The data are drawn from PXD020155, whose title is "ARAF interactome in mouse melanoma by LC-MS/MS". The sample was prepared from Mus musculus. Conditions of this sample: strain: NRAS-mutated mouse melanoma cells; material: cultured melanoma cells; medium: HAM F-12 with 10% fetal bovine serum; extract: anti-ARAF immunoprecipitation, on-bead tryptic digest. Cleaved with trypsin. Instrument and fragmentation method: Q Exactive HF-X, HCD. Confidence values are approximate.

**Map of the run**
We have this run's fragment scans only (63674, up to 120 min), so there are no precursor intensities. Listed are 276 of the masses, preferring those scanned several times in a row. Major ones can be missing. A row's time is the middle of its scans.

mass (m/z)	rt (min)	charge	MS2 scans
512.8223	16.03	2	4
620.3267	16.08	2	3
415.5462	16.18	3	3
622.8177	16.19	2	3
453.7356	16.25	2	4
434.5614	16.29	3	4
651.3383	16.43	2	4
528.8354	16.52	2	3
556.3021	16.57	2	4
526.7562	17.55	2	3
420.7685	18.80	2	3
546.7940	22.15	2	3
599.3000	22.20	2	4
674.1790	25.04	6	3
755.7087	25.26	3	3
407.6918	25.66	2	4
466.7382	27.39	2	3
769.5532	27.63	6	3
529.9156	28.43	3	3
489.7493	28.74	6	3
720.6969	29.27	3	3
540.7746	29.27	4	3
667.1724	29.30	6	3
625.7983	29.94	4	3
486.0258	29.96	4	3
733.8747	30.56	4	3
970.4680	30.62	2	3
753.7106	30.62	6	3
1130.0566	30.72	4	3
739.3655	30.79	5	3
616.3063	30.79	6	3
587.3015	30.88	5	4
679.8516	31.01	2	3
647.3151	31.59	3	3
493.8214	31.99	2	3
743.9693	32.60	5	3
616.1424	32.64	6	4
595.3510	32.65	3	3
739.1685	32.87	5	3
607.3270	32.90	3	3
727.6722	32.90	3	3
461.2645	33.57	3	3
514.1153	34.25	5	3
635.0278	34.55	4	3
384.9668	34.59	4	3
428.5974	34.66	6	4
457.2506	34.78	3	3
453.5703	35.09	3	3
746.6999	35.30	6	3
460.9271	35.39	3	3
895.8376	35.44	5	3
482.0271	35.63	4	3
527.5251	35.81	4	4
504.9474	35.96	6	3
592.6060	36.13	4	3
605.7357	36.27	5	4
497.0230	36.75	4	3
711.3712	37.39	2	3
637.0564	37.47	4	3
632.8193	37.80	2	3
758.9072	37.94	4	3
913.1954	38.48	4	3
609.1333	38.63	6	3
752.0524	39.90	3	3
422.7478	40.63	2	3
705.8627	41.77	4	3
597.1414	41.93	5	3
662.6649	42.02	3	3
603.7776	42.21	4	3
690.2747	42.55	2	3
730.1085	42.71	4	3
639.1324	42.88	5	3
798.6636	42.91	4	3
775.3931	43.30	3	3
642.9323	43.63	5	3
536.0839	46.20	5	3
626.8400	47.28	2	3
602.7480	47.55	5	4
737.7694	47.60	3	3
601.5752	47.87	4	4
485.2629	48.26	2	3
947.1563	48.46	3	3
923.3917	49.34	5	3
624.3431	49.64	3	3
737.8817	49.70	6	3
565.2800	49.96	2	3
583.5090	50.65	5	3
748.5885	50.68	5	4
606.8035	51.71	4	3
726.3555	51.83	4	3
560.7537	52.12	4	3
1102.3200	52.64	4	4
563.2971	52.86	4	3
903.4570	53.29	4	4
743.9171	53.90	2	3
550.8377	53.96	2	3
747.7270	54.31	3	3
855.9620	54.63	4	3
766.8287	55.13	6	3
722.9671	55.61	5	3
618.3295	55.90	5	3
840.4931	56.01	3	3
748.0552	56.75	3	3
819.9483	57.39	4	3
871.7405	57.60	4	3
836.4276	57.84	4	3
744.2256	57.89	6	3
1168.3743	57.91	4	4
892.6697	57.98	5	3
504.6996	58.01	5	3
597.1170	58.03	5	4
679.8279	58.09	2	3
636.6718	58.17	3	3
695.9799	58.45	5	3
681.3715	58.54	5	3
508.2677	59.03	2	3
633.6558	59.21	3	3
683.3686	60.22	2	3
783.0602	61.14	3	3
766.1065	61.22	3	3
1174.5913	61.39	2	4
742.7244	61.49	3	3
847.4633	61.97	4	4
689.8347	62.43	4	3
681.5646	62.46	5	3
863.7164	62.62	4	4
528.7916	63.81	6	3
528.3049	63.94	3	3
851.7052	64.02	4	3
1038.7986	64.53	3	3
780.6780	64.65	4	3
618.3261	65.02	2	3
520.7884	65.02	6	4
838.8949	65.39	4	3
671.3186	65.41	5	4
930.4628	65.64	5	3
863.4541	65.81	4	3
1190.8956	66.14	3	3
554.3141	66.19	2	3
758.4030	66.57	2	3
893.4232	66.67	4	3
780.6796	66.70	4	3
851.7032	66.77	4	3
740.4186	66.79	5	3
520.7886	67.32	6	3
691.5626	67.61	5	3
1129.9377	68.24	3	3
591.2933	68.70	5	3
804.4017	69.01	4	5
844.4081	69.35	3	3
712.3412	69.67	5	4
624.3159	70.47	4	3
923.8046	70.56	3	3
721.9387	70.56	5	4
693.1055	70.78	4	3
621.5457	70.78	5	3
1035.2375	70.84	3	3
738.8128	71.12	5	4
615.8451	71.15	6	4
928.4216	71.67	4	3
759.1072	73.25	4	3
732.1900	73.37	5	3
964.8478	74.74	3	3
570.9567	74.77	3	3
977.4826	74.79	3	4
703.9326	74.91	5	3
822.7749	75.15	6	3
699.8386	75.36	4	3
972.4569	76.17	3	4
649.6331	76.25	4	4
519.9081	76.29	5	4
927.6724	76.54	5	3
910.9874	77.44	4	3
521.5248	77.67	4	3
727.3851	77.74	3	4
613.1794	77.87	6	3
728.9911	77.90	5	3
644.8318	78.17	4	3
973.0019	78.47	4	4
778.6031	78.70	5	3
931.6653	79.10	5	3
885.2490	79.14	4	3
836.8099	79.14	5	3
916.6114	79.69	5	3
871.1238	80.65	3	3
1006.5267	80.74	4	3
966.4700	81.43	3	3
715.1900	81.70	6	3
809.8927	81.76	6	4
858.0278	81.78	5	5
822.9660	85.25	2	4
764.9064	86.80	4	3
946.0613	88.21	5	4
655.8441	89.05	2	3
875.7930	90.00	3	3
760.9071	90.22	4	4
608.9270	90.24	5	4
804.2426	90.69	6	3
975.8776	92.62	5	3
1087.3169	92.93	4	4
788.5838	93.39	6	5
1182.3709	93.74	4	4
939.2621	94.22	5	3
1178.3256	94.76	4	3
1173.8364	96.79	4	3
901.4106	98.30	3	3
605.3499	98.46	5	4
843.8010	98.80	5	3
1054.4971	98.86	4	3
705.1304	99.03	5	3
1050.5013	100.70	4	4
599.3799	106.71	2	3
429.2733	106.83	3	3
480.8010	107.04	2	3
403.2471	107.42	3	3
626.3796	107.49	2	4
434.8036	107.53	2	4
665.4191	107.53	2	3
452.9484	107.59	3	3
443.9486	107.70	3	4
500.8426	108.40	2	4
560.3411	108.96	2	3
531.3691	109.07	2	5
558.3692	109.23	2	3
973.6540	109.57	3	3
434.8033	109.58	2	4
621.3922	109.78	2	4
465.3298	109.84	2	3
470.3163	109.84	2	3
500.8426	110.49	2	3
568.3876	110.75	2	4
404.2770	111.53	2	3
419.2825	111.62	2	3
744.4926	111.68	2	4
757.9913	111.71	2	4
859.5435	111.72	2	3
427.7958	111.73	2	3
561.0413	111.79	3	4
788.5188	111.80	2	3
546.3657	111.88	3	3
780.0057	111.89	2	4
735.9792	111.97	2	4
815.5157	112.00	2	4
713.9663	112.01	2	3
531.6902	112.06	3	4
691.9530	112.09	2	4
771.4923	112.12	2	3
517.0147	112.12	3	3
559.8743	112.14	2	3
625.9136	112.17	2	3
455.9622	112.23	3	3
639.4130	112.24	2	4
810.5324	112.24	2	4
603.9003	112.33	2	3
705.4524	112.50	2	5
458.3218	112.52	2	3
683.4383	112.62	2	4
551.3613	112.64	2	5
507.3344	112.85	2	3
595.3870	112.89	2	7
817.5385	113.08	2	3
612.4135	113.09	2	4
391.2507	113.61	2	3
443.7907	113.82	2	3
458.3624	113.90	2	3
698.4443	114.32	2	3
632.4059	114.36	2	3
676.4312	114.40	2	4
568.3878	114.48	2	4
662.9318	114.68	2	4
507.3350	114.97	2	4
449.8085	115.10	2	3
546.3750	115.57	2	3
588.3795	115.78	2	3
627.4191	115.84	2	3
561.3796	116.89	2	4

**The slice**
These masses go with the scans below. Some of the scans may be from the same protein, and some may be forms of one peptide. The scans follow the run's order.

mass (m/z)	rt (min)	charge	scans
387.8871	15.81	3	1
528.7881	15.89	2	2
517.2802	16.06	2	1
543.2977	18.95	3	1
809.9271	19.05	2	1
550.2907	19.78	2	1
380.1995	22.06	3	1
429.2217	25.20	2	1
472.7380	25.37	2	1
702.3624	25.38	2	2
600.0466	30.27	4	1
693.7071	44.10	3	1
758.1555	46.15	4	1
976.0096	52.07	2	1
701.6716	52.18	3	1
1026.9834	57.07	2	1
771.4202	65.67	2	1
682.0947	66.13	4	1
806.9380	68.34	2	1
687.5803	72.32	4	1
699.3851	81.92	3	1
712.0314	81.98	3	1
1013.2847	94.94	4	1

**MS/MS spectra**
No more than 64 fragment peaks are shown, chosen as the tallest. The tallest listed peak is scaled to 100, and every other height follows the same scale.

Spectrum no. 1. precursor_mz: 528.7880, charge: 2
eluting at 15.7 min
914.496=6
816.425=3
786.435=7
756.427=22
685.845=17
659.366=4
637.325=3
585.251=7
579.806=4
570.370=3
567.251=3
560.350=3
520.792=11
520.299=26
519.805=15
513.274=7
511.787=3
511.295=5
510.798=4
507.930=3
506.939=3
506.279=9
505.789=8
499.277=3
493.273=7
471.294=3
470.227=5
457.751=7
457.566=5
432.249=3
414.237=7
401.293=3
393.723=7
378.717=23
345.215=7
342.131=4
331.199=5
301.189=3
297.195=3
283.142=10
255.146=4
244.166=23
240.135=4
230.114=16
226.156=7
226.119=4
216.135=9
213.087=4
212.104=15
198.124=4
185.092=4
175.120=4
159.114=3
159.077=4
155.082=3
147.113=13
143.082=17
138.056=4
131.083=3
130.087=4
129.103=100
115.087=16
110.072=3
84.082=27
Explained peaks: 147.113 = y1 +K; 244.166 = y2 +P; 331.199 = y3 +S; 756.427 = y7; 378.717 = y7++; 414.237 = y8++ +A; 914.496 = y9 +S; 457.751 = y9++; 493.273 = y10++ +A; 143.082 = b2 +AA; 230.114 = b3 +S; 129.103 = y1-H2O; 130.087 = y1-NH3; 226.156 = y2-H2O; 212.104 = b3-H2O; 283.142 = b4-H2O; 115.087 = a2; 240.135 = int(APA); 297.195 = int(PAK); 84.082 = imm. K-NH3
Putative peptide: AASAPAKESPK [99%]
Source protein: Treacle protein (Tcof1, O08784)

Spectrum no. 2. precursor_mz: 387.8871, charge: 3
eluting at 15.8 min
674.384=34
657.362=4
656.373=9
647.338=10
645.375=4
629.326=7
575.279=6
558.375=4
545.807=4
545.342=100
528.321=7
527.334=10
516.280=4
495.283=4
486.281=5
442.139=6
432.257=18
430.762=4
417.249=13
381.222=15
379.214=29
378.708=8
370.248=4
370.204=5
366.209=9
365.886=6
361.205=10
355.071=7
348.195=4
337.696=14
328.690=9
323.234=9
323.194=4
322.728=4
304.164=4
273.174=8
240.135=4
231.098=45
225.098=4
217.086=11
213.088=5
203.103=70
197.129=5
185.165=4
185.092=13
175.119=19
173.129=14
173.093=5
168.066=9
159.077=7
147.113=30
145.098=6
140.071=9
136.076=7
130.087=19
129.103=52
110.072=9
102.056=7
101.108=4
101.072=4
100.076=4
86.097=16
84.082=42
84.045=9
Explained peaks: 147.113 = y1 +K; 430.762 = y8++; 495.283 = y9++ +E; 545.807 = y10++ +T; 173.093 = b2 +AT; 129.103 = y1-H2O; 130.087 = y1-NH3; 486.281 = y9-H2O++; 145.098 = a2; 84.045 = imm. E-H2O; 84.082 = imm. K-NH3; 86.097 = imm. L/I; 101.108 = imm. K; 102.056 = imm. E
Putative peptide: ATEAIKESGKK [90%]
Source protein: Treacle protein (Tcof1, O08784)

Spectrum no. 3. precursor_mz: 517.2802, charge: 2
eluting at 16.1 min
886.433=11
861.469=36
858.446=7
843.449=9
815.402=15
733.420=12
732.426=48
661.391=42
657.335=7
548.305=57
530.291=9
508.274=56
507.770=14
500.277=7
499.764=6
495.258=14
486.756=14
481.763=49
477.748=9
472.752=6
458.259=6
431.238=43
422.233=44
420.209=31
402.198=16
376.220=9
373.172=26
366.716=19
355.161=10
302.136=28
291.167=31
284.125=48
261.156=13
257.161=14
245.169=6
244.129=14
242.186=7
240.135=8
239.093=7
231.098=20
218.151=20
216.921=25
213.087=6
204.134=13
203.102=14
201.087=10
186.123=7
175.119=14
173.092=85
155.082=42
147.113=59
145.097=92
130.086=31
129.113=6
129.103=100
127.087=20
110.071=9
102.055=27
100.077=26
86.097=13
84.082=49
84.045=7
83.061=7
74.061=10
Compared with scan 2, the neutral mass is about 128.09 Da lighter. The peaks in common include that scan's b2 and y1. Shifted by that mass, divided by the ion's charge: that scan's y8++ to 366.716 (y7++ here), y9++ to 431.238 (y8++ here), y10++ to 481.763 (y9++ here).
Explained peaks: 147.113 = y1 +K; 204.134 = y2 +G; 291.167 = y3 +S; 420.209 = y4 +E; 548.305 = y5 +K; 661.391 = y6 +I; 732.426 = y7 +A; 366.716 = y7++; 861.469 = y8 +E; 431.238 = y8++; 481.763 = y9++ +T; 173.092 = b2 +AT; 302.136 = b3 +E; 373.172 = b4 +A; 129.103 = y1-H2O; 130.086 = y1-NH3; 186.123 = y2-H2O; 402.198 = y4-H2O; 530.291 = y5-H2O; 422.233 = y8-H2O++; 472.752 = y9-H2O++; 155.082 = b2-H2O; 284.125 = b3-H2O; 355.161 = b4-H2O; 145.097 = a2; 508.274 = parent-H2O++; 201.087 = int(EA); 203.102 = int(TE-CO); 213.087 = int(TE-H2O); 231.098 = int(TE); 242.186 = int(IK); 458.259 = int(IKES); 74.061 = imm. T; 84.045 = imm. E-H2O; 84.082 = imm. K-NH3; 86.097 = imm. L/I; 102.055 = imm. E
Putative peptide: ATEAIKESGK [99%]
Source protein: Treacle protein (Tcof1, O08784)

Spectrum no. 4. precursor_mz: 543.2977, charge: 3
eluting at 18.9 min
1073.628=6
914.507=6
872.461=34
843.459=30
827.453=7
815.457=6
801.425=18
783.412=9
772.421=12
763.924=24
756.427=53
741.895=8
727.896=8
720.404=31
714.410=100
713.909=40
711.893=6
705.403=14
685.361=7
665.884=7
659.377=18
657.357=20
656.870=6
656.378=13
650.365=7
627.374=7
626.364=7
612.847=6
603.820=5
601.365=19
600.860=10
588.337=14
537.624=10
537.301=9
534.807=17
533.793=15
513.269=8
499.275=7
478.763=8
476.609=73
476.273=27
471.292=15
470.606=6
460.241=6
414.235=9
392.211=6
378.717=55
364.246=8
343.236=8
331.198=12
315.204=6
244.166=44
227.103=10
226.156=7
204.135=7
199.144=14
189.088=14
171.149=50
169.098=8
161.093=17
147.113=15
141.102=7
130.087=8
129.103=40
Compared with scan 1, this peptide measures about 571.31 Da heavier. The peaks in common include that scan's y1, y2, y3, y7, y7++ and y8++. Shifted by that mass: scan 1's b3 to 801.425 (b8 here).
Explained peaks: 147.113 = y1 +K; 244.166 = y2 +P; 331.198 = y3 +S; 460.241 = y4 +E; 588.337 = y5 +K; 659.377 = y6 +A; 756.427 = y7 +P; 378.717 = y7++; 414.235 = y8++ +A; 656.378 = y13++; 720.404 = y14++ +Q; 763.924 = y15++ +S; 189.088 = b2 +TS; 801.425 = b8; 872.461 = b9 +A; 129.103 = y1-H2O; 130.087 = y1-NH3; 226.156 = y2-H2O; 711.893 = y14-NH3++; 783.412 = b8-H2O; 392.211 = b8-H2O++; 161.093 = a2; 537.624 = parent-NH3+++; 513.269 = int(PAKES)
Putative peptide: TSQVRAASAPAKESPK [99%]
Source protein: Treacle protein (Tcof1, O08784)

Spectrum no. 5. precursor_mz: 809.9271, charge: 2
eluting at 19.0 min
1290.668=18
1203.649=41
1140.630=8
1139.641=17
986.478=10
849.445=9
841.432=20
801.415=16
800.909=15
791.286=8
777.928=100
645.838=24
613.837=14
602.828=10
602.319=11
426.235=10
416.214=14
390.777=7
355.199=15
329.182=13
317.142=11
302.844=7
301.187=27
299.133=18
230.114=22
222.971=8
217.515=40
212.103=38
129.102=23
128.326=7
Explained peaks: 849.445 = y8; 1203.649 = y11 +PEK; 602.319 = y11++; 1290.668 = y12 +S; 645.838 = y12++; 230.114 = b3 +ASA; 329.182 = b4 +V; 416.214 = b5 +S; 841.432 = b9; 129.102 = y1-H2O; 1139.641 = y11-CH4SO; 613.837 = y12-CH4SO++; 212.103 = b3-H2O; 301.187 = a4; 777.928 = parent-CH4SO++; 800.909 = parent-H2O++; 801.415 = parent-NH3++; 355.199 = int(PEK); 426.235 = int(PEKA)
Putative peptide: ASAVSPEKAPM[+15.9949]TSKAK [90%]
Source protein: Treacle protein (Tcof1, O08784)

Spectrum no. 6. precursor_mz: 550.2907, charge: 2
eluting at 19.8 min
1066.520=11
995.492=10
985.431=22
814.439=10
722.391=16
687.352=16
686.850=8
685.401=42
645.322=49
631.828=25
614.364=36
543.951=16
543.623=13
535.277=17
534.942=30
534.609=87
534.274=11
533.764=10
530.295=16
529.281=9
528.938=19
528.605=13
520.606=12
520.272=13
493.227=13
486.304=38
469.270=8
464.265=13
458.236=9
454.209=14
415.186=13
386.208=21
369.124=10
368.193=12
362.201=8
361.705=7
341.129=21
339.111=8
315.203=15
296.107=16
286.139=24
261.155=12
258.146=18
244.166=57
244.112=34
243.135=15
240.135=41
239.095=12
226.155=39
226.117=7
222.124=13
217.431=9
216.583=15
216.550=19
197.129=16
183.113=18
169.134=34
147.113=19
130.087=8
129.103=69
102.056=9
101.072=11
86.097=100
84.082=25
Explained peaks: 147.113 = y1 +K; 261.155 = y2 +N; 486.304 = y4 +PK; 614.364 = y6 +GA; 685.401 = y7 +A; 814.439 = y8 +E; 464.265 = y9++ +L; 286.139 = b3 +GDL; 415.186 = b4 +E; 129.103 = y1-H2O; 130.087 = y1-NH3; 469.270 = y4-NH3; 258.146 = a3; 226.117 = int(GAP); 84.082 = imm. K-NH3; 86.097 = imm. L/I; 102.056 = imm. E
Putative peptide: GDLEAGAPKNK [99%]
Source protein: Treacle protein (Tcof1, O08784)

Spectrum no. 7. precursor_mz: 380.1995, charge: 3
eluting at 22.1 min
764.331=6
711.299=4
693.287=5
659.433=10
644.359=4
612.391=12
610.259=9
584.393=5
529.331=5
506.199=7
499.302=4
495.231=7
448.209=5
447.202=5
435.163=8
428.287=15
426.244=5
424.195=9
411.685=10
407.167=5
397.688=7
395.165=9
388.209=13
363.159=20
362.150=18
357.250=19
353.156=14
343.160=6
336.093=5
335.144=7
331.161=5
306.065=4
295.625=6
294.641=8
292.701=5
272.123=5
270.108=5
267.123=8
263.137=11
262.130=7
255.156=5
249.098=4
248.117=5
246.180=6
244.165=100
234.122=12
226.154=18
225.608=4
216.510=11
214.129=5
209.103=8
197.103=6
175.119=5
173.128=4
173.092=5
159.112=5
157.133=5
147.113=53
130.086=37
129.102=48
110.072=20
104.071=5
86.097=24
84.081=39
Explained peaks: 147.113 = y1 +K; 244.165 = y2 +P; 357.250 = y3 +L; 428.287 = y4 +A; 529.331 = y5 +T; 644.359 = y6 +D; 353.156 = b3 +SQH; 424.195 = b4 +A; 495.231 = b5 +A; 248.117 = b5++; 610.259 = b6 +D; 711.299 = b7 +T; 129.102 = y1-H2O; 130.086 = y1-NH3; 226.154 = y2-H2O; 335.144 = b3-H2O; 407.167 = b4-NH3; 693.287 = b7-H2O; 764.331 = b8-H2O; 173.092 = int(TA); 209.103 = int(HA); 395.165 = int(HAAD); 84.081 = imm. K-NH3; 86.097 = imm. L/I; 110.072 = imm. H
Putative peptide: SQHAADTALPK [99%]
Source protein: Treacle protein (Tcof1, O08784)

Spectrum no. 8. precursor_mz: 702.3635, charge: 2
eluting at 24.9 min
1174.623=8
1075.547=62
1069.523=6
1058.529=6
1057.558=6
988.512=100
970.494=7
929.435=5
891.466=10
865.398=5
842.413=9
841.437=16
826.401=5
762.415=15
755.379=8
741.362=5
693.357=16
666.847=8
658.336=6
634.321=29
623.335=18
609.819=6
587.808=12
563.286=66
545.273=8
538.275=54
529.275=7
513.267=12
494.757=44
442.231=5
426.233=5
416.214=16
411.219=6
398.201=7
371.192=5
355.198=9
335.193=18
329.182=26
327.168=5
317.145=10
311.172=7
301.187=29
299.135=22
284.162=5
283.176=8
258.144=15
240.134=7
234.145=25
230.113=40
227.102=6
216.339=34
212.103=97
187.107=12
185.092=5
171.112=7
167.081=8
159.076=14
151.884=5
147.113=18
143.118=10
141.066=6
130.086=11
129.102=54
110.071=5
Against scan 5, the neutral mass is about 215.13 Da lighter. Recurring here: that scan's b3, b4, b5 and b9. Moved by the same mass, divided by the ion's charge: that scan's y8 to 634.321 (y6 here), y11 to 988.512 (y9 here), y11++ to 494.757 (y9++ here), y12 to 1075.547 (y10 here), y12++ to 538.275 (y10++ here).
Explained peaks: 147.113 = y1 +K; 234.145 = y2 +S; 335.193 = y3 +T; 563.286 = y5 +PM; 634.321 = y6 +A; 762.415 = y7 +K; 891.466 = y8 +E; 988.512 = y9 +P; 494.757 = y9++; 1075.547 = y10 +S; 538.275 = y10++; 1174.623 = y11 +V; 587.808 = y11++; 623.335 = y12++ +A; 666.847 = y13++ +S; 159.076 = b2 +AS; 230.113 = b3 +A; 329.182 = b4 +V; 416.214 = b5 +S; 513.267 = b6 +P; 841.437 = b9 +EKA; 1069.523 = b11 +PM; 129.102 = y1-H2O; 130.086 = y1-NH3; 545.273 = y5-H2O; 970.494 = y9-H2O; 1058.529 = y10-NH3; 529.275 = y10-H2O++; 658.336 = y13-NH3++; 141.066 = b2-H2O; 212.103 = b3-H2O; 311.172 = b4-H2O; 398.201 = b5-H2O; 301.187 = a4; 693.357 = parent-H2O++; 143.118 = int(AV-CO); 167.081 = int(SP-H2O); 171.112 = int(AV); 185.092 = int(SP); 187.107 = int(VS); 227.102 = int(PE); 240.134 = int(EK-H2O); 258.144 = int(EK); 284.162 = int(VSP); 355.198 = int(PEK); 426.233 = int(PEKA); 442.231 = int(SPEK)
Putative peptide: ASAVSPEKAPMTSK [99%]
Source protein: Treacle protein (Tcof1, O08784)

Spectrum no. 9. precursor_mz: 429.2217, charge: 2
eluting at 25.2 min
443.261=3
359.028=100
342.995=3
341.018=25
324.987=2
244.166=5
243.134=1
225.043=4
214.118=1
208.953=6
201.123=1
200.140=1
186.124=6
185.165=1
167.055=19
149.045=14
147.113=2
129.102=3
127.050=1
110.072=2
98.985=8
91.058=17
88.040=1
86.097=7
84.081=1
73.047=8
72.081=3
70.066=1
Compared with scan 6, the neutral mass is about 242.14 Da lighter. Shared peaks include scan 6's y1. Shifted by that mass: scan 6's y4 to 244.166 (y2 here), y7 to 443.261 (y5 here).
Explained peaks: 147.113 = y1 +K; 244.166 = y2 +P; 443.261 = y5 +AGA; 129.102 = y1-H2O; 70.066 = imm. P; 84.081 = imm. K-NH3; 86.097 = imm. L/I; 88.040 = imm. D
Putative peptide: GDLEAGAPK [70%] / something else [30%]
Source protein: Treacle protein (Tcof1, O08784), if the peptide is right

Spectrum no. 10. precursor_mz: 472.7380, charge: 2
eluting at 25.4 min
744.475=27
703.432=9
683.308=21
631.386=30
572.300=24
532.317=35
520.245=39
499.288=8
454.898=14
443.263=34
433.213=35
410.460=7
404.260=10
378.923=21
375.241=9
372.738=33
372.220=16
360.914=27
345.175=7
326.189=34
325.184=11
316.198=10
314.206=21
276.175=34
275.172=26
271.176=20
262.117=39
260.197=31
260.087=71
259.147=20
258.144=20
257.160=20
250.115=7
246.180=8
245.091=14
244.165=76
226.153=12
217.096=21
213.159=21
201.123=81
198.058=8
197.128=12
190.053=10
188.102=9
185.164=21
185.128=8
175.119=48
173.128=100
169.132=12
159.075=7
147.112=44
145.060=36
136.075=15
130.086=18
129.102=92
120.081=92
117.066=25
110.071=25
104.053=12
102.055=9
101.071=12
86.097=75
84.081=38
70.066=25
Explained peaks: 147.112 = y1 +K; 244.165 = y2 +P; 372.220 = y4 +GA; 443.263 = y5 +A; 572.300 = y6 +E; 145.060 = b2 +SG; 260.087 = b3 +D; 129.102 = y1-H2O; 130.086 = y1-NH3; 226.153 = y2-H2O; 117.066 = a2; 70.066 = imm. P; 84.081 = imm. K-NH3; 86.097 = imm. L/I; 102.055 = imm. E
Putative peptide: SGDLEAGAPK [99%]
Source protein: Treacle protein (Tcof1, O08784)

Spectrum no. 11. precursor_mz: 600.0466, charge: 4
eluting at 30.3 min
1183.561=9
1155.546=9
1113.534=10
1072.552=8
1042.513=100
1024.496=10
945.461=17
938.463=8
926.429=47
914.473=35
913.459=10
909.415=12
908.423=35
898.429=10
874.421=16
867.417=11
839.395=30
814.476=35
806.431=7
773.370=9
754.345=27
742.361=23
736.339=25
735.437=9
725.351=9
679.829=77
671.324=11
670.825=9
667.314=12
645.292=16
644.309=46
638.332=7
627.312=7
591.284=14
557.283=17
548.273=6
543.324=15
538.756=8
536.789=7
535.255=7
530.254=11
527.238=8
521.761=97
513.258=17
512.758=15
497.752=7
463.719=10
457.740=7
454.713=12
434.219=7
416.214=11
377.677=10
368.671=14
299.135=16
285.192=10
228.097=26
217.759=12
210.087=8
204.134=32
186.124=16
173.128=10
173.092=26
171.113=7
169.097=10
Explained peaks: 204.134 = y2 +GK; 416.214 = y4 +PD; 530.254 = y5 +N; 773.370 = y7 +KD; 874.421 = y8 +T; 945.461 = y9 +A; 1042.513 = y10 +P; 521.761 = y10++; 557.283 = y11++ +A; 644.309 = y13++ +SS; 679.829 = y14++ +A; 742.361 = y22+++; 173.092 = b2 +AT; 638.332 = b6; 725.351 = b7 +S; 839.395 = b8 +N; 926.429 = b9 +S; 463.719 = b9++; 186.124 = y2-H2O; 1024.496 = y10-H2O; 512.758 = y10-H2O++; 548.273 = y11-H2O++; 1183.561 = y12-NH3; 670.825 = y14-H2O++; 671.324 = y14-NH3++; 908.423 = b9-H2O; 454.713 = b9-H2O++; 898.429 = a9; 169.097 = int(AP); 667.314 = int(PRPDSN); 513.258 = y10-H2O++ isotope
Putative peptide: ATPRPDSNSLASSAPATKDNPDGK [99%]
Source protein: Treacle protein (Tcof1, O08784)

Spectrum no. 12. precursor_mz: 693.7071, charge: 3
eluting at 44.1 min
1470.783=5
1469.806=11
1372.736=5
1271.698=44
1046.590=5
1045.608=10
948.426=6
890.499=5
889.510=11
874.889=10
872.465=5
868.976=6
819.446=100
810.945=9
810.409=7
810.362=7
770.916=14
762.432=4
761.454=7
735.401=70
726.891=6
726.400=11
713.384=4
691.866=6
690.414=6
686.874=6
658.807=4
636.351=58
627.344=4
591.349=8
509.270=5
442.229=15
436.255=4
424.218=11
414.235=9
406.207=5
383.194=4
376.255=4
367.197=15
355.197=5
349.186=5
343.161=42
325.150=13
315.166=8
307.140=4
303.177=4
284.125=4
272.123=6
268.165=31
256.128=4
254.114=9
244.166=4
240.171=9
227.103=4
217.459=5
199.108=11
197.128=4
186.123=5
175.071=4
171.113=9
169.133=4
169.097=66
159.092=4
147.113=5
Explained peaks: 147.113 = y1 +K; 376.255 = y3 +TK; 591.349 = y5 +NT; 690.414 = y6 +V; 761.454 = y7 +A; 889.510 = y8 +Q; 1045.608 = y10 +GV; 1271.698 = y12 +PE; 636.351 = y12++; 1372.736 = y13 +T; 686.874 = y13++; 1469.806 = y14 +P; 735.401 = y14++; 770.916 = y15++ +A; 819.446 = y16++ +P; 868.976 = y17++ +V; 175.071 = b2 +SS; 272.123 = b3 +P; 343.161 = b4 +A; 442.229 = b5 +V; 436.255 = y8-H2O++; 627.344 = y12-H2O++; 726.400 = y14-H2O++; 726.891 = y14-NH3++; 254.114 = b3-H2O; 325.150 = b4-H2O; 424.218 = b5-H2O; 315.166 = a4; 414.235 = a5; 169.097 = int(PA); 169.133 = int(VP-CO); 171.113 = int(AV); 197.128 = int(VP); 199.108 = int(PT); 227.103 = int(PE); 256.128 = int(SPA); 268.165 = int(PAV); 284.125 = int(PEG); 355.197 = int(SPAV); 367.197 = int(PAPT); 383.194 = int(PEGV)
Putative peptide: SSPAVPAPTPEGVQAVNTTKK [99%]
Source protein: Treacle protein (Tcof1, O08784)

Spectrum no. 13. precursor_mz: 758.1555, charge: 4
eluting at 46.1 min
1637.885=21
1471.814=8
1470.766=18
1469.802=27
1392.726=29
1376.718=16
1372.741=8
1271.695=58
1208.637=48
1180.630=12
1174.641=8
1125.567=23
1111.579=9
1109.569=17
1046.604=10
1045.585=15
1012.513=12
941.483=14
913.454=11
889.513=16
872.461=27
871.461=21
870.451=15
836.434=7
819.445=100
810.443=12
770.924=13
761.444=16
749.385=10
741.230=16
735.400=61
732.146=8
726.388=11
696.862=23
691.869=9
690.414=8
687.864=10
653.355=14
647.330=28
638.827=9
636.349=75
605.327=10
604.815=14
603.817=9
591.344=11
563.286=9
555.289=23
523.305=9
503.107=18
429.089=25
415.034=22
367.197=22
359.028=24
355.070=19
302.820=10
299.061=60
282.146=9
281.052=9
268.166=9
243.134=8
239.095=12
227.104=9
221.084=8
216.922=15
Against scan 12, the neutral mass is about 950.49 Da heavier. Shared peaks include scan 12's y10, y12, y12++, y13, y14, y14++, y15++ and y16++. Moved by the same mass: scan 12's b2 to 1125.567 (b11 here), b5 to 1392.726 (b14 here).
Explained peaks: 591.344 = y5; 690.414 = y6 +V; 761.444 = y7 +A; 889.513 = y8 +Q; 1045.585 = y10 +GV; 523.305 = y10++; 1174.641 = y11 +E; 1271.695 = y12 +P; 636.349 = y12++; 1372.741 = y13 +T; 1469.802 = y14 +P; 735.400 = y14++; 770.924 = y15++ +A; 1637.885 = y16 +P; 819.445 = y16++; 282.146 = b3 +SPP; 1125.567 = b11; 563.286 = b11++; 647.330 = b13++ +PA; 1392.726 = b14 +V; 696.862 = b14++; 726.388 = y14-H2O++; 810.443 = y16-H2O++; 638.827 = b13-NH3++; 687.864 = b14-H2O++; 871.461 = b18-NH3++; 1012.513 = b21-H2O++; 227.104 = int(PE); 268.166 = int(PAV); 367.197 = int(PAPT)
Putative peptide: SPPVSVNRNSSPAVPAPTPEGVQAVNTTKK [99%]
Source protein: Treacle protein (Tcof1, O08784)

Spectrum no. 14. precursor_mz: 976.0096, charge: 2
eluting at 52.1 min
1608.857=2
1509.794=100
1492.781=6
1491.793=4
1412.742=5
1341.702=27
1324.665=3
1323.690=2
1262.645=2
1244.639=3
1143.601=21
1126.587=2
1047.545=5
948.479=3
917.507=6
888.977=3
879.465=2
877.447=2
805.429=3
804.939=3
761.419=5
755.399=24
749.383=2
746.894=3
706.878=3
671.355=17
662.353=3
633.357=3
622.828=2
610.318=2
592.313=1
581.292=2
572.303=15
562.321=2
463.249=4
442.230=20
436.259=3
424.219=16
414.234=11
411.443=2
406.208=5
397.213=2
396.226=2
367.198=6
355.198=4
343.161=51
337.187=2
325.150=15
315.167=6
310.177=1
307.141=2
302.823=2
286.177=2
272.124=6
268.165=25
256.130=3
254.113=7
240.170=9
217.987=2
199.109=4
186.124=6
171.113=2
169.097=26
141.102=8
Against scan 12, this peptide measures about 128.09 Da lighter. The peaks in common include scan 12's b3, b4 and b5. Moved by the same mass: scan 12's y5 to 463.249 (y4 here), y6 to 562.321 (y5 here), y7 to 633.357 (y6 here), y8 to 761.419 (y7 here), y10 to 917.507 (y9 here).
Explained peaks: 463.249 = y4; 562.321 = y5 +V; 633.357 = y6 +A; 761.419 = y7 +Q; 917.507 = y9 +GV; 1143.601 = y11 +PE; 572.303 = y11++; 1244.639 = y12 +T; 622.828 = y12++; 1341.702 = y13 +P; 671.355 = y13++; 1412.742 = y14 +A; 706.878 = y14++; 1509.794 = y15 +P; 755.399 = y15++; 1608.857 = y16 +V; 804.939 = y16++; 888.977 = y18++ +PA; 272.124 = b3 +SSP; 343.161 = b4 +A; 442.230 = b5 +V; 610.318 = b7 +PA; 1323.690 = y13-H2O; 1324.665 = y13-NH3; 662.353 = y13-H2O++; 1491.793 = y15-H2O; 254.113 = b3-H2O; 325.150 = b4-H2O; 424.219 = b5-H2O; 592.313 = b7-H2O; 315.167 = a4; 414.234 = a5; 141.102 = int(PA-CO); 169.097 = int(PA); 171.113 = int(AV); 199.109 = int(PT); 256.130 = int(SPA); 268.165 = int(PAV); 355.198 = int(SPAV); 367.198 = int(PAPT); 436.259 = int(PAVPA); 581.292 = int(PTPEGV)
Putative peptide: SSPAVPAPTPEGVQAVNTTK [99%]
Source protein: Treacle protein (Tcof1, O08784)

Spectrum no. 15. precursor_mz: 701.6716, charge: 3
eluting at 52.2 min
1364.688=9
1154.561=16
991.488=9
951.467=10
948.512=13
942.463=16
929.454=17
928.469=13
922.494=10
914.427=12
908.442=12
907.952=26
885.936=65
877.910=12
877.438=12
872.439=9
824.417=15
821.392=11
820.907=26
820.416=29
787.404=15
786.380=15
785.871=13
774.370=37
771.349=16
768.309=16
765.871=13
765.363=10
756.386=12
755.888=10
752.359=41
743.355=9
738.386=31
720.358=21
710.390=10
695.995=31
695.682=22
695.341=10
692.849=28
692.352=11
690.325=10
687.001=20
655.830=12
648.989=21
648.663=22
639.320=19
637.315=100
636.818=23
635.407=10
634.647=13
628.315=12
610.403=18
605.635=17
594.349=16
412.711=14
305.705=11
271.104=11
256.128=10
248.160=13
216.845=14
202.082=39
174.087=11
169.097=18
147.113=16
Explained peaks: 147.113 = y1 +K; 248.160 = y2 +T; 690.325 = y13++; 774.370 = y15++ +PA; 907.952 = y18++ +PAV; 605.635 = y18+++; 951.467 = y19++ +S; 634.647 = y19+++; 202.082 = b2 +NS; 765.363 = y15-H2O++; 942.463 = y19-H2O++; 271.104 = b3-H2O; 174.087 = a2; 695.995 = parent-NH3+++; 256.128 = int(SPA); 765.871 = y15-H2O++ isotope
Putative peptide: NSSPAVPAPTPEGVQAVNTTK plus a calcium ion in place of two protons (+37.947 Da), site not determined [40%] / something else [60%]
Source protein: Treacle protein (Tcof1, O08784), if the peptide is right

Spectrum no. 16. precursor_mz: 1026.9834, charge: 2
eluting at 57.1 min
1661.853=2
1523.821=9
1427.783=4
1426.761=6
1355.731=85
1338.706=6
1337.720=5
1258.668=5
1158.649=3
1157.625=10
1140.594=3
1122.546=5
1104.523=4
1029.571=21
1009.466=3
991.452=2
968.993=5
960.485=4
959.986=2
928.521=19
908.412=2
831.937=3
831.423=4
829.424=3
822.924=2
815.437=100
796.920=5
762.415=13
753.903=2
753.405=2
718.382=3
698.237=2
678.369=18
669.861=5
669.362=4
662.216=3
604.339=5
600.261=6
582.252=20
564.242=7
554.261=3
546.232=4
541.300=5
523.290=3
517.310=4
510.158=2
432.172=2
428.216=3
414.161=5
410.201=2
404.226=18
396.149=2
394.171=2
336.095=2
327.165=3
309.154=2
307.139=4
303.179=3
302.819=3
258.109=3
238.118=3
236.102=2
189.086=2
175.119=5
Explained peaks: 175.119 = y1 +R; 303.179 = y2 +Q; 404.226 = y3 +T; 517.310 = y4 +I; 604.339 = y5 +S; 718.382 = y6 +N; 815.437 = y7 +P; 928.521 = y8 +L; 1029.571 = y9 +T; 1157.625 = y10 +Q; 1258.668 = y11 +T; 1355.731 = y12 +P; 678.369 = y12++; 1426.761 = y13 +A; 1523.821 = y14 +P; 762.415 = y14++; 189.086 = b2 +ST; 698.237 = b7; 1140.594 = y10-NH3; 1337.720 = y12-H2O; 1338.706 = y12-NH3; 669.362 = y12-H2O++; 669.861 = y12-NH3++; 753.405 = y14-H2O++; 753.903 = y14-NH3++; 796.920 = y15-H3PO4++; 258.109 = b3-H2O; 432.172 = b5-H3PO4; 600.261 = b7-H3PO4; 309.154 = int(PTQ-H2O); 327.165 = int(PTQ); 336.095 = int(S[+79.9663]PA); 428.216 = int(PTQT); 541.300 = int(PTQTL)
Putative peptide: STSSS[+79.9663]PAPTQTLPNSITQR [90%]
Source protein: Treacle protein (Tcof1, O08784)

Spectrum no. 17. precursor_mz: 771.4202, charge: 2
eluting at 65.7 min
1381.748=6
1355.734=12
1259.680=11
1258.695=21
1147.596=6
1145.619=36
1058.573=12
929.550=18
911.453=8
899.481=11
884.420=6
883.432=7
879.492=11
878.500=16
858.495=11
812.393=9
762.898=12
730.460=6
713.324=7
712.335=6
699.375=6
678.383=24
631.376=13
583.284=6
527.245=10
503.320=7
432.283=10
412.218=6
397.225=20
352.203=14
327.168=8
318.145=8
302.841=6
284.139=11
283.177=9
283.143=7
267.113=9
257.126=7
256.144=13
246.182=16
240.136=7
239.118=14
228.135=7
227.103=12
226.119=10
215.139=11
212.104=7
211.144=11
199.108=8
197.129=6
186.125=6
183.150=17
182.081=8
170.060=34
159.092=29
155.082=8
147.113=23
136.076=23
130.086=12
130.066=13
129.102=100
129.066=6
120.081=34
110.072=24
Explained peaks: 147.113 = y1 +K; 246.182 = y2 +V; 432.283 = y4 +SV; 503.320 = y5 +A; 631.376 = y6 +Q; 730.460 = y7 +V; 858.495 = y8 +Q; 929.550 = y9 +A; 1058.573 = y10 +E; 1145.619 = y11 +S; 1258.695 = y12 +L; 1355.734 = y13 +P; 678.383 = y13++; 284.139 = b2 +WP; 397.225 = b3 +L; 812.393 = b7; 911.453 = b8 +V; 129.102 = y1-H2O; 130.086 = y1-NH3; 256.144 = a2; 762.898 = parent-NH3++; 159.092 = imm. W
Putative peptide: WPLSEAQVQASVVK [99%]
Source protein: Treacle protein (Tcof1, O08784)

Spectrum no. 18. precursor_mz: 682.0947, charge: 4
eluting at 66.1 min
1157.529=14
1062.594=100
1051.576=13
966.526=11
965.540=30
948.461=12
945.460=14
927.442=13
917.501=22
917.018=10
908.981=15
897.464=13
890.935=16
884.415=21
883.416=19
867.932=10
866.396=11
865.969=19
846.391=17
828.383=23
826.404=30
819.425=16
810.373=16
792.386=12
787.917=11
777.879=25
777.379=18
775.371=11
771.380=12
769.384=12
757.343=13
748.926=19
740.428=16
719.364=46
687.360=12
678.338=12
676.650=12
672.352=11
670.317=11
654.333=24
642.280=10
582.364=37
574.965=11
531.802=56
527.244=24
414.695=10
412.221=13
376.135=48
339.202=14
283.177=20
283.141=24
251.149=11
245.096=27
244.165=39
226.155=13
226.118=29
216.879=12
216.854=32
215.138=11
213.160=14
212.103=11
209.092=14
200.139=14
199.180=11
Explained peaks: 244.165 = y2 +PK; 582.364 = y5 +PIQ; 740.428 = y7 +SA; 965.540 = y9 +PQ; 1062.594 = y10 +P; 531.802 = y10++; 719.364 = y13++ +PMM[+15.9949]; 846.391 = b10; 945.460 = b11 +V; 226.155 = y2-H2O; 687.360 = y13-CH4SO++; 283.141 = b4-H2O; 670.317 = b8-H2O; 757.343 = b9-H2O; 828.383 = b10-H2O; 927.442 = b11-H2O; 1157.529 = b13-H2O; 339.202 = int(PIQ); 376.135 = int(PMM[+15.9949])
Putative peptide: AAASAQTSSAVETLPMM[+15.9949]PPQSAPIQPK [45%] / AAASAQTSSAVETLPM[+15.9949]MPPQSAPIQPK [45%]
Localization is not certain.
Source protein: Treacle protein (Tcof1, O08784)

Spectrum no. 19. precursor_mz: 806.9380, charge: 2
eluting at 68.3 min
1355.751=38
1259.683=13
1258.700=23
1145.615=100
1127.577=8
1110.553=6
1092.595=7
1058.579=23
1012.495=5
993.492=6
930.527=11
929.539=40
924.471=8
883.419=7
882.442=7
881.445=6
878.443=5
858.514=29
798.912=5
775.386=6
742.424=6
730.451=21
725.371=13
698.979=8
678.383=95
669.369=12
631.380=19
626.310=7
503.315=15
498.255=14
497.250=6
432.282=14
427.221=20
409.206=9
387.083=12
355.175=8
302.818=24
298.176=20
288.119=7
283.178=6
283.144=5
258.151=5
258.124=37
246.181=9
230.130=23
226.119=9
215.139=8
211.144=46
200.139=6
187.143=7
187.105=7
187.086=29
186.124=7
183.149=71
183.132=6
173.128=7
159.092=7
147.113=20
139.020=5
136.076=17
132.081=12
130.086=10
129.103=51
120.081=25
Against scan 17, this peptide measures about 71.04 Da heavier. The peaks in common include scan 17's y7, y8, y9, y10, y11, y12, y13 and y13++. Shifted by that mass: that scan's b2 to 355.175 (b3 here), b7 to 883.419 (b8 here).
Explained peaks: 147.113 = y1 +K; 246.181 = y2 +V; 432.282 = y4 +SV; 503.315 = y5 +A; 631.380 = y6 +Q; 730.451 = y7 +V; 858.514 = y8 +Q; 929.539 = y9 +A; 1058.579 = y10 +E; 1145.615 = y11 +S; 1258.700 = y12 +L; 1355.751 = y13 +P; 678.383 = y13++; 258.124 = b2 +AW; 355.175 = b3 +P; 883.419 = b8; 1110.553 = b10 +VQ; 129.103 = y1-H2O; 130.086 = y1-NH3; 669.369 = y13-H2O++; 230.130 = a2; 183.149 = int(PL-CO); 211.144 = int(PL); 288.119 = int(SEA); 298.176 = int(PLS); 427.221 = int(PLSE); 498.255 = int(PLSEA); 626.310 = int(PLSEAQ); 159.092 = imm. W
Putative peptide: AWPLSEAQVQASVVK [99%]
Source protein: Treacle protein (Tcof1, O08784)

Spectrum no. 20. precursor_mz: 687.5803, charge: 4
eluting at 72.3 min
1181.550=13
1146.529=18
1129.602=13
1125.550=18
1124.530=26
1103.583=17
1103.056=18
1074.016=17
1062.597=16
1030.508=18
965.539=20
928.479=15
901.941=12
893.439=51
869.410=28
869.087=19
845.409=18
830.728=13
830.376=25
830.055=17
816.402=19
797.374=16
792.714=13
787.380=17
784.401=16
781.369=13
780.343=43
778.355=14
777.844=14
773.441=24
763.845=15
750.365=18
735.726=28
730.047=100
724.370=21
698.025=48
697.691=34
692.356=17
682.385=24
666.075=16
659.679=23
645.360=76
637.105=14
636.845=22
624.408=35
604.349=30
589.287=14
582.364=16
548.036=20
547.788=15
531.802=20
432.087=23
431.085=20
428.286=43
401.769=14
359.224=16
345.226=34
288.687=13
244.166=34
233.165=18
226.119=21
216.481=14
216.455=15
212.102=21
Explained peaks: 244.166 = y2 +PK; 582.364 = y5 +PIQ; 965.539 = y9; 1062.597 = y10 +P; 531.802 = y10++; 901.941 = y16++; 1030.508 = y19++ +SAV; 1074.016 = y20++ +S; 1124.530 = y21++ +T
Putative peptide: AAASAQTSSAVETLPMMPPQSAPIQPK plus a calcium ion in place of two protons (+37.947 Da), site not determined [40%] / something else [60%]
Source protein: Treacle protein (Tcof1, O08784), if the peptide is right

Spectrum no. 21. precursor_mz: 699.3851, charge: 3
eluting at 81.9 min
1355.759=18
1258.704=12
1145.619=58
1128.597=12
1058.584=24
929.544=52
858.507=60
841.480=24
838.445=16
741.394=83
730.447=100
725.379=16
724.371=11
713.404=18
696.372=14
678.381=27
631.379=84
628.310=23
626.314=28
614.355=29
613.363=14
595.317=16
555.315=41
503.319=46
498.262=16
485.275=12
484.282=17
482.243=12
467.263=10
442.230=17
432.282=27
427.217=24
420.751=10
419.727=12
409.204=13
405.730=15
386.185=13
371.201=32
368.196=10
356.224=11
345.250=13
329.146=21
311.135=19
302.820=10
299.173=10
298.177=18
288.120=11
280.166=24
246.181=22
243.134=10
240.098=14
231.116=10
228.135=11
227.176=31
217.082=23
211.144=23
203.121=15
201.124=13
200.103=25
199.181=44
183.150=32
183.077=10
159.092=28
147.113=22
Relative to scan 19, this peptide measures about 483.27 Da heavier. Shared peaks include that scan's y7, y8, y9, y10, y11, y12, y13 and y13++. Shifted by that mass: scan 19's b2 to 741.394 (b6 here), b3 to 838.445 (b7 here).
Explained peaks: 147.113 = y1 +K; 246.181 = y2 +V; 345.250 = y3 +V; 432.282 = y4 +S; 503.319 = y5 +A; 631.379 = y6 +Q; 730.447 = y7 +V; 858.507 = y8 +Q; 929.544 = y9 +A; 1058.584 = y10 +E; 1145.619 = y11 +S; 1258.704 = y12 +L; 1355.759 = y13 +P; 678.381 = y13++; 227.176 = b2 +LL; 484.282 = b4 +EQ; 555.315 = b5 +A; 741.394 = b6 +W; 838.445 = b7 +P; 613.363 = y6-H2O; 614.355 = y6-NH3; 841.480 = y8-NH3; 420.751 = y8-H2O++; 1128.597 = y11-NH3; 724.371 = b6-NH3; 199.181 = a2; 713.404 = a6; 183.150 = int(PL-CO); 200.103 = int(QA); 201.124 = int(LS); 211.144 = int(PL); 217.082 = int(SE); 228.135 = int(QV); 243.134 = int(LE); 280.166 = int(PLS-H2O); 288.120 = int(SEA); 298.177 = int(PLS); 299.173 = int(AQV); 311.135 = int(EQA-H2O); 329.146 = int(EQA); 386.185 = int(QAW); 427.217 = int(PLSE); 442.230 = int(LEQA); 626.314 = int(PLSEAQ); 159.092 = imm. W
Putative peptide: LLEQAWPLSEAQVQASVVK [99%]
Source protein: Treacle protein (Tcof1, O08784)

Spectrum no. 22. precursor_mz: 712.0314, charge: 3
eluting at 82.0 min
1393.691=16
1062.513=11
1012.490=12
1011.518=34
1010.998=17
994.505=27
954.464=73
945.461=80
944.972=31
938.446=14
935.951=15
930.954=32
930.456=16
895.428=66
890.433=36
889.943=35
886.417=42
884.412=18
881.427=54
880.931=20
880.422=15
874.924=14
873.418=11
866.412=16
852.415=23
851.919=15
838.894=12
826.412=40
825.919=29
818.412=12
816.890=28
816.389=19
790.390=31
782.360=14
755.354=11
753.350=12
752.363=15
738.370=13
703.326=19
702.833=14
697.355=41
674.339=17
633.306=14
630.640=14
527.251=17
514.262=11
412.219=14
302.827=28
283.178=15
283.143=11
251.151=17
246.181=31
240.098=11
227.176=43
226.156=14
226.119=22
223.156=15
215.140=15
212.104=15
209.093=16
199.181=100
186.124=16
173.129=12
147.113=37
Relative to scan 21, the neutral mass is about 37.94 Da heavier. Recurring here: that scan's b2, y1 and y2. Moved by the same mass, divided by the ion's charge: scan 21's y13 to 1393.691, y13++ to 697.355.
Explained peaks: 147.113 = y1 +K; 246.181 = y2 +V; 173.129 = y3++ +V; 1393.691 = y13; 697.355 = y13++; 790.390 = y14++ +W; 825.919 = y15++ +A; 889.943 = y16++ +Q; 954.464 = y17++ +E; 1010.998 = y18++ +L; 674.339 = y18+++; 227.176 = b2 +LL; 880.931 = y16-H2O++; 881.427 = y16-NH3++; 945.461 = y17-H2O++; 199.181 = a2
Putative peptide: LLEQAWPLSEAQVQASVVK and a calcium ion in place of two protons (+37.947 Da), position not fixed by the fragments [90%]
Source protein: Treacle protein (Tcof1, O08784)

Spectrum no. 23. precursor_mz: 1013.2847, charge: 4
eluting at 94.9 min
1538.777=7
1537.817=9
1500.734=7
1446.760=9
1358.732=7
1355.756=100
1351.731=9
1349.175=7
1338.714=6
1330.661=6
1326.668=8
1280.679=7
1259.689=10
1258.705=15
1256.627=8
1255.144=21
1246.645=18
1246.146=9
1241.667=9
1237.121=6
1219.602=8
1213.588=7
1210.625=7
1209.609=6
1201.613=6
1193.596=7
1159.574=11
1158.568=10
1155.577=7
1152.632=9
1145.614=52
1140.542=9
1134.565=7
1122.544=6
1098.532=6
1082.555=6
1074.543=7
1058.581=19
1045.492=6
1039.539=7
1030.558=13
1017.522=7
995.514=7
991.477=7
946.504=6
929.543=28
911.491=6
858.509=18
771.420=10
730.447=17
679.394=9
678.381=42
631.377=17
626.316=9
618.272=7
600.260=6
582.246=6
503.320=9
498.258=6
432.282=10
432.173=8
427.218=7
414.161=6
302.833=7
Relative to scan 21, this peptide measures about 1953.98 Da heavier. Shared peaks include that scan's y7, y8, y9, y10, y11, y12, y13 and y13++.
Explained peaks: 432.282 = y4; 503.320 = y5 +A; 631.377 = y6 +Q; 730.447 = y7 +V; 858.509 = y8 +Q; 929.543 = y9 +A; 1058.581 = y10 +E; 1145.614 = y11 +S; 1258.705 = y12 +L; 1355.756 = y13 +P; 678.381 = y13++; 771.420 = y14++ +W; 618.272 = b7; 1045.492 = b11; 1158.568 = b12 +L; 1255.144 = b24++; 1241.667 = y12-NH3; 1338.714 = y13-NH3; 432.173 = b5-H2O; 600.260 = b7-H2O; 1140.542 = b12-H2O; 1082.555 = b21-NH3++; 1210.625 = b23-H2O++; 1246.146 = b24-H2O++; 1246.645 = b24-NH3++; 427.218 = int(PLSE); 498.258 = int(PLSEA); 626.316 = int(PLSEAQ); 1159.574 = b12 isotope
Putative peptide: STSSSPAPTQTLPNSITQRLLEQAWPLSEAQVQASVVK [90%]
Source protein: Treacle protein (Tcof1, O08784)

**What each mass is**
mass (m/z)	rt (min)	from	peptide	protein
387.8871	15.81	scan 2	ATEAIKESGKK	Tcof1
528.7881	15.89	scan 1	AASAPAKESPK	Tcof1
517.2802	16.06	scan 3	ATEAIKESGK	Tcof1
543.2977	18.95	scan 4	TSQVRAASAPAKESPK	Tcof1
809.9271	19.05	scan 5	ASAVSPEKAPM[+15.9949]TSKAK	Tcof1
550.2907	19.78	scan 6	GDLEAGAPKNK	Tcof1
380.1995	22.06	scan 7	SQHAADTALPK	Tcof1
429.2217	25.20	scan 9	GDLEAGAPK (uncertain)	Tcof1, if the peptide is right
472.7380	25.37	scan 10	SGDLEAGAPK	Tcof1
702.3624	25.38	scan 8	ASAVSPEKAPMTSK	Tcof1
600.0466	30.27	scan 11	ATPRPDSNSLASSAPATKDNPDGK	Tcof1
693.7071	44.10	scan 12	SSPAVPAPTPEGVQAVNTTKK	Tcof1
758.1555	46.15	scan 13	SPPVSVNRNSSPAVPAPTPEGVQAVNTTKK	Tcof1
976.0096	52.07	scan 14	SSPAVPAPTPEGVQAVNTTK	Tcof1
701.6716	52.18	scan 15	NSSPAVPAPTPEGVQAVNTTK and a calcium ion in place of two protons (+37.947 Da), position not fixed by the fragments (only a guess)	Tcof1, if the peptide is right
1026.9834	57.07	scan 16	STSSS[+79.9663]PAPTQTLPNSITQR	Tcof1
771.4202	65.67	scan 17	WPLSEAQVQASVVK	Tcof1
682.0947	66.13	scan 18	AAASAQTSSAVETLPMM[+15.9949]PPQSAPIQPK (site uncertain)	Tcof1
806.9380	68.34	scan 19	AWPLSEAQVQASVVK	Tcof1
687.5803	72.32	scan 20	AAASAQTSSAVETLPMMPPQSAPIQPK and a calcium ion in place of two protons (+37.947 Da), position not fixed by the fragments (only a guess)	Tcof1, if the peptide is right
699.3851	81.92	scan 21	LLEQAWPLSEAQVQASVVK	Tcof1
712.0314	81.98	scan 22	LLEQAWPLSEAQVQASVVK with a calcium ion in place of two protons (+37.947 Da); the site is not settled	Tcof1
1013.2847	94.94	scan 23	STSSSPAPTQTLPNSITQRLLEQAWPLSEAQVQASVVK	Tcof1

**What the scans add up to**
- Scans 1, 2, 3, 4, 5, 6, 7, 8, 10, 11, 12, 13, 14, 16, 17, 18, 19, 21, 22 and 23: 19 peptides of Treacle protein (Tcof1, O08784). These scans cover residues 781-796, 843-872, 937-963, 1065-1088, 1093-1103, 1124-1161, 1174-1184, 1191-1202 and 1212-1227 of its 1320 residues. Scans 9, 15 and 20 may belong here too.